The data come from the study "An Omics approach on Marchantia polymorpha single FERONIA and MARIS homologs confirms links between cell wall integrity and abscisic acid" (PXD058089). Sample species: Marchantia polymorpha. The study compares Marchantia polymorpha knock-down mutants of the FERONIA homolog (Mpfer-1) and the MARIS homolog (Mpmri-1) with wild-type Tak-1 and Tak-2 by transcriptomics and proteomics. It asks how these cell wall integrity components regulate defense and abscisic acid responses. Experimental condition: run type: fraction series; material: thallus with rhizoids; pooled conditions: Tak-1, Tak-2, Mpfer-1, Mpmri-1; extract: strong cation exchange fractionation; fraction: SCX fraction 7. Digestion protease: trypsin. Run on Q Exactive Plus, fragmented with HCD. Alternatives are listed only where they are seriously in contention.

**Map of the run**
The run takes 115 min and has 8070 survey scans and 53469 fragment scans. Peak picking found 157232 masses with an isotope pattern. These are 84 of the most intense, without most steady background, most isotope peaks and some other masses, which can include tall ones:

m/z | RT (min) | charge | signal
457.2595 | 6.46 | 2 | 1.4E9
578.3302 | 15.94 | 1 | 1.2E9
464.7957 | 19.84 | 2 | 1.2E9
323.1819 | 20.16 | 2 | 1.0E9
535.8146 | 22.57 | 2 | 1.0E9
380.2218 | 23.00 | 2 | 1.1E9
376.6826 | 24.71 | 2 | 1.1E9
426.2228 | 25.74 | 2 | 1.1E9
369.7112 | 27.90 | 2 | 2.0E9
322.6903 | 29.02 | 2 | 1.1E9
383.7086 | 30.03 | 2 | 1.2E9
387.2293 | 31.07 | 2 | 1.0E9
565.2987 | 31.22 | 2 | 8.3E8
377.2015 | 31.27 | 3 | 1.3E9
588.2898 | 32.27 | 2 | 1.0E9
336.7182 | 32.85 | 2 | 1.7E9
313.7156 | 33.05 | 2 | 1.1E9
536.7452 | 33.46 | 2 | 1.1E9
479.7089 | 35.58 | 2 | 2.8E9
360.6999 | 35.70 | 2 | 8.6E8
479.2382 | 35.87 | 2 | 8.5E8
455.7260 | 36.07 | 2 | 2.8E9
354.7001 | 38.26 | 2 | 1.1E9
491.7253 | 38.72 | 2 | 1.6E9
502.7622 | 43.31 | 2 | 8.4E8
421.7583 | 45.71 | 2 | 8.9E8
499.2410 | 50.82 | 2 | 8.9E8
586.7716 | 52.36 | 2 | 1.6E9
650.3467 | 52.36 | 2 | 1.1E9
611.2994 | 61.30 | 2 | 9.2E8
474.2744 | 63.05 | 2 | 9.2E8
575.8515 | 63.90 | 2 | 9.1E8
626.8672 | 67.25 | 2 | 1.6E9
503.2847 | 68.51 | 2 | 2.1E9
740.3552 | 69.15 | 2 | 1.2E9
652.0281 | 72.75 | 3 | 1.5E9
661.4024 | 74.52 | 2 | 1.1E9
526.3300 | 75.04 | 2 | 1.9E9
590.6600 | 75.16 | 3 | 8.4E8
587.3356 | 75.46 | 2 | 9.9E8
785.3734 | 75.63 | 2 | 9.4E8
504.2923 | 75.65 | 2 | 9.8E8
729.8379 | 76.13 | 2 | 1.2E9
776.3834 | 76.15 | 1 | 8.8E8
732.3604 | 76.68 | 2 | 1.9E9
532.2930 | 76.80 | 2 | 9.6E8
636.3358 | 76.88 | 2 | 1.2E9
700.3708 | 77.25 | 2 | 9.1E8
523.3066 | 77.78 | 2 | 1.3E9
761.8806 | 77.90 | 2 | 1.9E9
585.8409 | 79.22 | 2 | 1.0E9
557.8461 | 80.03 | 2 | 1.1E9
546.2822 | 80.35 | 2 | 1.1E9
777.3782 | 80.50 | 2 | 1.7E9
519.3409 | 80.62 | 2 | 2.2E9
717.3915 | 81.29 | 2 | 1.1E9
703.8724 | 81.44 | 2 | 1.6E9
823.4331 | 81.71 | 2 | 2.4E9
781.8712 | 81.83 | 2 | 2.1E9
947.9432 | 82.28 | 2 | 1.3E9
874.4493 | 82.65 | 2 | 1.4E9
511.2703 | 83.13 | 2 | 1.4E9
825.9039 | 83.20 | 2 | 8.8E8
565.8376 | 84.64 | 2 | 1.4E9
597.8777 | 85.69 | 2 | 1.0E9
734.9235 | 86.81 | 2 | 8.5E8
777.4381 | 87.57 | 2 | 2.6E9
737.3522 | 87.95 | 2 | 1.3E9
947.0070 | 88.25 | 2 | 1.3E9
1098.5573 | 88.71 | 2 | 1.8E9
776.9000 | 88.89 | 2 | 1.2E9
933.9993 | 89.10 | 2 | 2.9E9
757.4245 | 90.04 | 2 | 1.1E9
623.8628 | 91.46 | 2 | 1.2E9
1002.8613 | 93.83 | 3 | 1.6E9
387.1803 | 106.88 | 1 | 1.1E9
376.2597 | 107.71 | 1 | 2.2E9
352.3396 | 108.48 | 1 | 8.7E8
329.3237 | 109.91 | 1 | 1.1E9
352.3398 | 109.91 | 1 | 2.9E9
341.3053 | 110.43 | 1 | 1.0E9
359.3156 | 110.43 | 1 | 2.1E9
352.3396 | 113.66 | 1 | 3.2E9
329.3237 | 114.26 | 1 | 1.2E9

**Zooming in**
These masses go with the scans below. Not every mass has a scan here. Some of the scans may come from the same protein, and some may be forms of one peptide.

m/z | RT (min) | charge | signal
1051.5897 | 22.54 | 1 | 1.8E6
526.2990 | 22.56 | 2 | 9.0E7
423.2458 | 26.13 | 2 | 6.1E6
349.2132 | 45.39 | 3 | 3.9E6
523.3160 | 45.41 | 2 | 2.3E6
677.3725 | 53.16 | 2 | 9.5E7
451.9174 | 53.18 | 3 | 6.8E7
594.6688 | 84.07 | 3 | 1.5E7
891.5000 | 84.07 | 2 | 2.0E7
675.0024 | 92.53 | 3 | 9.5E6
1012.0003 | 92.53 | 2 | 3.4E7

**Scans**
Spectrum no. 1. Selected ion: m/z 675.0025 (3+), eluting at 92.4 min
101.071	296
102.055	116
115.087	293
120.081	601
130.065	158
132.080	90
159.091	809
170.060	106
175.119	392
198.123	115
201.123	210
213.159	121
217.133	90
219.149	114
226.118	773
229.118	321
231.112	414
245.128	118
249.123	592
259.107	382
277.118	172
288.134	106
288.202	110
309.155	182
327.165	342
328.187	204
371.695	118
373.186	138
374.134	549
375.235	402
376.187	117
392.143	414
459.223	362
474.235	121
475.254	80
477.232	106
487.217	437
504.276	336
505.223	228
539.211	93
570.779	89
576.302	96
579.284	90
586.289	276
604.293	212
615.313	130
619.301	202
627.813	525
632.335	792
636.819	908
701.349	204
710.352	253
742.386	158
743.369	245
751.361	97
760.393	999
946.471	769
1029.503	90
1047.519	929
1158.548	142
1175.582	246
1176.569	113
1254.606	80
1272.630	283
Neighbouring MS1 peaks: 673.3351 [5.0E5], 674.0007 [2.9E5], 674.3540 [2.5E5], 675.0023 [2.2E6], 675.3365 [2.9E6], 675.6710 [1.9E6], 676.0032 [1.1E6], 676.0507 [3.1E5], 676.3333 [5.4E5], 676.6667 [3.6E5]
ID: EFDLVFPQTWQQESLR, probability 99%
Source protein: peptidylprolyl isomerase (AXG93_1468s1000, A0A176W5K0)
Peaks accounted for:
- y1, 175.119
- y2, 288.202
- y3, 375.235
- y4, 504.276
- y5, 632.335
- y6, 760.393
- y7, 946.471
- y8, 1047.519
- y9, 1175.582
- y10, 1272.630
- y10²⁺, 636.819
- y11²⁺, 710.352
- b2, 277.118
- b3, 392.143
- b4, 505.223
- b5, 604.293
- b6, 751.361
- y5-NH3, 615.313
- y6-H2O, 742.386
- y6-NH3, 743.369
- y6-H2O²⁺, 371.695
- y8-H2O, 1029.503
- y9-NH3, 1158.548
- y9-H2O²⁺, 579.284
- y10-H2O²⁺, 627.813
- y11-H2O²⁺, 701.349
- b2-H2O, 259.107
- b3-H2O, 374.134
- b4-H2O, 487.217
- b5-H2O, 586.289
- a1, 102.055
- a2, 249.123
- a4, 477.232
- a5, 576.302
- internal PQ-CO, 198.123
- internal SL, 201.123
- internal LV, 213.159
- internal FP-CO, 217.133
- internal PQ, 226.118
- internal DL, 229.118
- internal FP, 245.128
- internal TW, 288.134
- internal PQT-H2O, 309.155
- internal PQT, 327.165
- internal DLV, 328.187
- internal FPQ, 373.186
- internal FDL, 376.187
- internal FPQT, 474.235
- internal FDLV, 475.254
- Imm-Q, 101.071
- Imm-F, 120.081
- Imm-W, 159.091

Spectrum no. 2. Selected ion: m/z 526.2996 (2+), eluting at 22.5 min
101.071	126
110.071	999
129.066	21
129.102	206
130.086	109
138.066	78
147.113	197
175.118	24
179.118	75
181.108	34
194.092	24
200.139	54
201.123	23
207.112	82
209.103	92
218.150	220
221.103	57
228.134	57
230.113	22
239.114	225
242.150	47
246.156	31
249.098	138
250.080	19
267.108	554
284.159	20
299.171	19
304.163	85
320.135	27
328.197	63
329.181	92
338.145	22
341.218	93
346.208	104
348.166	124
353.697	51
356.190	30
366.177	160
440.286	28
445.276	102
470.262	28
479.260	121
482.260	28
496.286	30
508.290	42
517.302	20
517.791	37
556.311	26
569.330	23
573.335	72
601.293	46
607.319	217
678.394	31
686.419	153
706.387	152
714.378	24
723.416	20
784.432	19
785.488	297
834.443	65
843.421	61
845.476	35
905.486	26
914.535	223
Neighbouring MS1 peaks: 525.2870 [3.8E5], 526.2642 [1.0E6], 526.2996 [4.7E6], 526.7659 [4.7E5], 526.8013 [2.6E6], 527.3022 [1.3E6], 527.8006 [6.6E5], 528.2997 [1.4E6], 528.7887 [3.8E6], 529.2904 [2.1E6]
ID: HEVIQVQAK, probability 99%
Source protein: peptidylprolyl isomerase (AXG93_1468s1000, A0A176W5K0)
Peaks accounted for:
- y1, 147.113
- y2, 218.150
- y3, 346.208
- y4, 445.276
- y5, 573.335
- y6, 686.419
- y7, 785.488
- y8, 914.535
- b2, 267.108
- b3, 366.177
- b4, 479.260
- b5, 607.319
- b5²⁺, 304.163
- b6, 706.387
- b6²⁺, 353.697
- b7, 834.443
- b8, 905.486
- y1-H2O, 129.102
- y1-NH3, 130.086
- y2-H2O, 200.139
- y2-NH3, 201.123
- y3-H2O, 328.197
- y3-NH3, 329.181
- y5-NH3, 556.311
- b2-H2O, 249.098
- b3-H2O, 348.166
- a2, 239.114
- a6, 678.394
- internal QV, 228.134
- internal IQ, 242.150
- internal VQA, 299.171
- internal VIQ, 341.218
- internal QVQ, 356.190
- internal VIQV, 440.286
- internal EVIQ, 470.262
- Imm-Q, 101.071
- Imm-H, 110.071

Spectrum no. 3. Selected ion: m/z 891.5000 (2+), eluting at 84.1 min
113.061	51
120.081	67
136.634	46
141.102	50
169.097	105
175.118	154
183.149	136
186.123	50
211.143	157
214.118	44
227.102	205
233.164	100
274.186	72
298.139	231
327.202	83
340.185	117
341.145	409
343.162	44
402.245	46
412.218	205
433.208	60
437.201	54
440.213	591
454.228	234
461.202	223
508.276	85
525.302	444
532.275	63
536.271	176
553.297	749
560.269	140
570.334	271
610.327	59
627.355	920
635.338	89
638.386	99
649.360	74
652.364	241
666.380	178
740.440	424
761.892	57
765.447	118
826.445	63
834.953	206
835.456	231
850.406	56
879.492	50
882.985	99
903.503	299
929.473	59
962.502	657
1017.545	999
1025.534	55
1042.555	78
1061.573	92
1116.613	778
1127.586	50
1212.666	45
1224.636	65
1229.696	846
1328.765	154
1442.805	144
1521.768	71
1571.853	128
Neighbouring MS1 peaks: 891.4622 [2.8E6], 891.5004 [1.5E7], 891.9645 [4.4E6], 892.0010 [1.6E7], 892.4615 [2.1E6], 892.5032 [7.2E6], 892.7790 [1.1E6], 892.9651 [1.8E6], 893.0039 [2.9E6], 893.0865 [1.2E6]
ID: IPENVLVNYIGPAQVR, probability 99%
Source protein: peptidylprolyl isomerase (AXG93_1468s1000, A0A176W5K0)
Peaks accounted for:
- y1, 175.118
- y2, 274.186
- y3, 402.245
- y5, 570.334
- y6, 627.355
- y7, 740.440
- y8, 903.503
- y9, 1017.545
- y10, 1116.613
- y11, 1229.696
- y12, 1328.765
- y13, 1442.805
- y14, 1571.853
- y15²⁺, 834.953
- b2, 211.143
- b3, 340.185
- b4, 454.228
- b5, 553.297
- b6, 666.380
- b7, 765.447
- b8, 879.492
- b9, 1042.555
- b11, 1212.666
- y6-NH3, 610.327
- y15-NH3²⁺, 826.445
- b4-NH3, 437.201
- b5-NH3, 536.271
- b6-NH3, 649.360
- b9-NH3, 1025.534
- a2, 183.149
- a5, 525.302
- a6, 638.386
- p-NH3²⁺, 882.985
- internal PA-CO, 141.102
- internal PA, 169.097
- internal NV-CO, 186.123
- internal NV, 214.118
- internal PE, 227.102
- internal NVL, 327.202
- internal PEN, 341.145
- internal ENV, 343.162
- internal PENV, 440.213
- internal PENVLV, 652.364
- y15²⁺ 13C, 835.456
Probable second peptide in the scan: FIPAEYVPVNYGGLSR (2+), giving y9 962.502, y10 1061.573, y11 1224.636, y14 1521.768

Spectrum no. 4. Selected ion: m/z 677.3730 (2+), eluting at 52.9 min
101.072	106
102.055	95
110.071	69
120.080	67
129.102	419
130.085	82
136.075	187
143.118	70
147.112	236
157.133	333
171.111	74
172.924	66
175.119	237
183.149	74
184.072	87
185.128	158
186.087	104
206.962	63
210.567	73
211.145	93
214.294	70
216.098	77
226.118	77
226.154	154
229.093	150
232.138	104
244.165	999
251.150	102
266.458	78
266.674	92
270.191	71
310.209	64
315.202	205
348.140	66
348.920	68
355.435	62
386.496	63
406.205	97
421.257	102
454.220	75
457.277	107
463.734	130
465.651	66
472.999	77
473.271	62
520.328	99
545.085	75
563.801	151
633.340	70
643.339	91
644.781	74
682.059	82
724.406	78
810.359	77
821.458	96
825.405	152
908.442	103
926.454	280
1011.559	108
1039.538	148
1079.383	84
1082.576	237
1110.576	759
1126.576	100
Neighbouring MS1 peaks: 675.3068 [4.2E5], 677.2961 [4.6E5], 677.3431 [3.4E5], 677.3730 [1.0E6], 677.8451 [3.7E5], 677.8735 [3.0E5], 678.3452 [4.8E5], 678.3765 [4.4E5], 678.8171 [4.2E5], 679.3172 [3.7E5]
ID: RLPEVDDTIAPK, probability 99%
Source protein: peptidylprolyl isomerase (AXG93_1468s1000, A0A176W5K0)
Peaks accounted for:
- y1, 147.112
- y2, 244.165
- y3, 315.202
- b2, 270.191
- b7, 825.405
- b8, 926.454
- b8²⁺, 463.734
- b9, 1039.538
- b10, 1110.576
- y1-H2O, 129.102
- y1-NH3, 130.085
- y2-H2O, 226.154
- b8-H2O, 908.442
- a10, 1082.576
- Imm-E, 102.055

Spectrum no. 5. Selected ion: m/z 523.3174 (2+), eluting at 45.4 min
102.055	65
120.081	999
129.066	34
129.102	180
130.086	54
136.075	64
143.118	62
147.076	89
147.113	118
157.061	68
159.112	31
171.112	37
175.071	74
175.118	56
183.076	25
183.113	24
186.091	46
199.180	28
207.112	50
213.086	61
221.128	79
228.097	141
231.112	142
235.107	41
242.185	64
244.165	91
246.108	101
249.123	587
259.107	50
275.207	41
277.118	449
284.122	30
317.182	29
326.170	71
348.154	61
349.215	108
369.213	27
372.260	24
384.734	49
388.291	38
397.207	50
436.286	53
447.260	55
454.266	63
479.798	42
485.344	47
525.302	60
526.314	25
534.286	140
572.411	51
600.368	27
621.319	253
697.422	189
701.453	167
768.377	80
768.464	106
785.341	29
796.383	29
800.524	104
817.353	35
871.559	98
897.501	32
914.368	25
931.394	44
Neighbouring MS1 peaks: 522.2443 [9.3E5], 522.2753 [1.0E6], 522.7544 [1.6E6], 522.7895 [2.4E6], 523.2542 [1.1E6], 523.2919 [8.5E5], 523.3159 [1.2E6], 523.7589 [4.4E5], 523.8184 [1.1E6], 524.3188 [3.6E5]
ID: SSAVEAILKK, probability 99%
Source protein: peptidylprolyl isomerase (AXG93_1468s1000, A0A176W5K0)
Peaks accounted for:
- y1, 147.113
- y2, 275.207
- y3, 388.291
- y5, 572.411
- y6, 701.453
- y7, 800.524
- y8, 871.559
- y8²⁺, 436.286
- y9²⁺, 479.798
- b2, 175.071
- b3, 246.108
- y1-H2O, 129.102
- y1-NH3, 130.086
- b2-H2O, 157.061
- b3-H2O, 228.097
- a2, 147.076
- Imm-E, 102.055

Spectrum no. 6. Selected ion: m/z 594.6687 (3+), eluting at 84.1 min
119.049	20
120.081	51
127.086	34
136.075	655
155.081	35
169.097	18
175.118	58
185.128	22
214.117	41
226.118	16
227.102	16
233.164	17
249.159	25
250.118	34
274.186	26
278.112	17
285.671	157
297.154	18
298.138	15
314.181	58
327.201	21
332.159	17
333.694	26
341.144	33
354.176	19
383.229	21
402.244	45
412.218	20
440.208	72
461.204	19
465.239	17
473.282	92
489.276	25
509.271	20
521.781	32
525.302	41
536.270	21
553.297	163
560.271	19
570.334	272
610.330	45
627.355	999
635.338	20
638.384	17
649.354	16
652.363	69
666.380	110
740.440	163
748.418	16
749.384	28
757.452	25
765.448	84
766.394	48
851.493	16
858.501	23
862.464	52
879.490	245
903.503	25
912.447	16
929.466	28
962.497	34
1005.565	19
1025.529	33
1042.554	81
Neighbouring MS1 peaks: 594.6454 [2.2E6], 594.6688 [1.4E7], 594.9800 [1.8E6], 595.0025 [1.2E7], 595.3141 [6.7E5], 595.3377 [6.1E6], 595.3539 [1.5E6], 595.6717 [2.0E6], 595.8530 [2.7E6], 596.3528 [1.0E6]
The same neutral mass as scan 3, in a different charge state and at about the same time. Shared peaks include scan 3's b9, y1, y2, y3, y5, y6, y7 and y8.
ID: IPENVLVNYIGPAQVR, probability 99%
Source protein: peptidylprolyl isomerase (AXG93_1468s1000, A0A176W5K0)
Peaks accounted for:
- y1, 175.118
- y2, 274.186
- y3, 402.244
- y4, 473.282
- y5, 570.334
- y5²⁺, 285.671
- y6, 627.355
- y6²⁺, 314.181
- y7, 740.440
- y8, 903.503
- y9²⁺, 509.271
- b5, 553.297
- b6, 666.380
- b7, 765.448
- b8, 879.490
- b9, 1042.554
- y6-NH3, 610.330
- b5-NH3, 536.270
- b6-NH3, 649.354
- b7-NH3, 748.418
- b8-NH3, 862.464
- b9-NH3, 1025.529
- a5, 525.302
- a6, 638.384
- a8, 851.493
- internal GP-CO, 127.086
- internal GP, 155.081
- internal PA, 169.097
- internal NV, 214.117
- internal GPA, 226.118
- internal PE, 227.102
- internal NY-CO, 250.118
- internal NY, 278.112
- internal PAQ, 297.154
- internal NVL, 327.201
- internal PEN, 341.144
- internal GPAQ, 354.176
- internal PENVLV, 652.363
- Imm-Y, 136.075

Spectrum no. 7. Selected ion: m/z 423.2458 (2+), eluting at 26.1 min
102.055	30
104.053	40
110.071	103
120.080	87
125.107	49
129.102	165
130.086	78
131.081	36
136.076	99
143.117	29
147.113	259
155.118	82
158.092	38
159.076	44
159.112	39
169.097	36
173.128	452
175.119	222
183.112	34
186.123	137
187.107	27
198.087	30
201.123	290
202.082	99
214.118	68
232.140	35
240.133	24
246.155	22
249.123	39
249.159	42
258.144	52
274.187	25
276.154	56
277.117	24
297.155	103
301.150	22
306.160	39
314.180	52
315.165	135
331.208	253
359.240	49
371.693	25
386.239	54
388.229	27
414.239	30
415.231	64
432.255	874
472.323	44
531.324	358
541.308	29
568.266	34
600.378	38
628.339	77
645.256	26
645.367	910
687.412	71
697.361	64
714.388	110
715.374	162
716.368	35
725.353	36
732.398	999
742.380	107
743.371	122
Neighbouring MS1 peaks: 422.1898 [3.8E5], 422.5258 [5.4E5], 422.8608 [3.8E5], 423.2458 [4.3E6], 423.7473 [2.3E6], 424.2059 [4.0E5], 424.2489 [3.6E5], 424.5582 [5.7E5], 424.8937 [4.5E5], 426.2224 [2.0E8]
ID: LSNVTGVR, probability 99%
Source protein: Histone-binding protein RBBP4-like N-terminal domain-containing protein (AXG93_3857s1280, A0A176W3B6)
Peaks accounted for:
- y1, 175.119
- y2, 274.187
- y3, 331.208
- y4, 432.255
- y5, 531.324
- y6, 645.367
- y7, 732.398
- b2, 201.123
- b3, 315.165
- b4, 414.239
- y1-NH3, 158.092
- y3-NH3, 314.180
- y4-NH3, 415.231
- y6-NH3, 628.339
- y7-H2O, 714.388
- y7-NH3, 715.374
- b2-H2O, 183.112
- b3-H2O, 297.155
- a2, 173.128
- a4, 386.239
- internal TG-CO, 131.081
- internal TG, 159.076
- internal NV-CO, 186.123
- internal SN, 202.082
- internal NV, 214.118
- internal VTG-H2O, 240.133
- internal VTG, 258.144
- internal SNV, 301.150

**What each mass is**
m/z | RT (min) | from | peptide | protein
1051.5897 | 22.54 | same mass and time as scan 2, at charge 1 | HEVIQVQAK | peptidylprolyl isomerase (A0A176W5K0)
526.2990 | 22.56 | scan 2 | HEVIQVQAK | peptidylprolyl isomerase (A0A176W5K0)
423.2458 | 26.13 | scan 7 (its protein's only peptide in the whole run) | LSNVTGVR | Histone-binding protein RBBP4-like N-terminal domain-containing protein (A0A176W3B6) (rests on one peptide)
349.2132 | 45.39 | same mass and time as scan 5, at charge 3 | SSAVEAILKK | peptidylprolyl isomerase (A0A176W5K0)
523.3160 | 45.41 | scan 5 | SSAVEAILKK | peptidylprolyl isomerase (A0A176W5K0)
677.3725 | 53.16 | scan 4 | RLPEVDDTIAPK | peptidylprolyl isomerase (A0A176W5K0)
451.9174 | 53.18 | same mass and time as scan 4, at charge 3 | RLPEVDDTIAPK | peptidylprolyl isomerase (A0A176W5K0)
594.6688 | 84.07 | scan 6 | IPENVLVNYIGPAQVR | peptidylprolyl isomerase (A0A176W5K0)
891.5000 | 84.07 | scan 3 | IPENVLVNYIGPAQVR | peptidylprolyl isomerase (A0A176W5K0)
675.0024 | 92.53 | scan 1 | EFDLVFPQTWQQESLR | peptidylprolyl isomerase (A0A176W5K0)
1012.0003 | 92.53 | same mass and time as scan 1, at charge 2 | EFDLVFPQTWQQESLR | peptidylprolyl isomerase (A0A176W5K0)

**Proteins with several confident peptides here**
- Scans 1, 2, 3, 4, 5 and 6: 5 peptides of peptidylprolyl isomerase (AXG93_1468s1000, A0A176W5K0). These scans cover residues 143-168, 335-350, 367-378 and 397-405 of its 557 residues.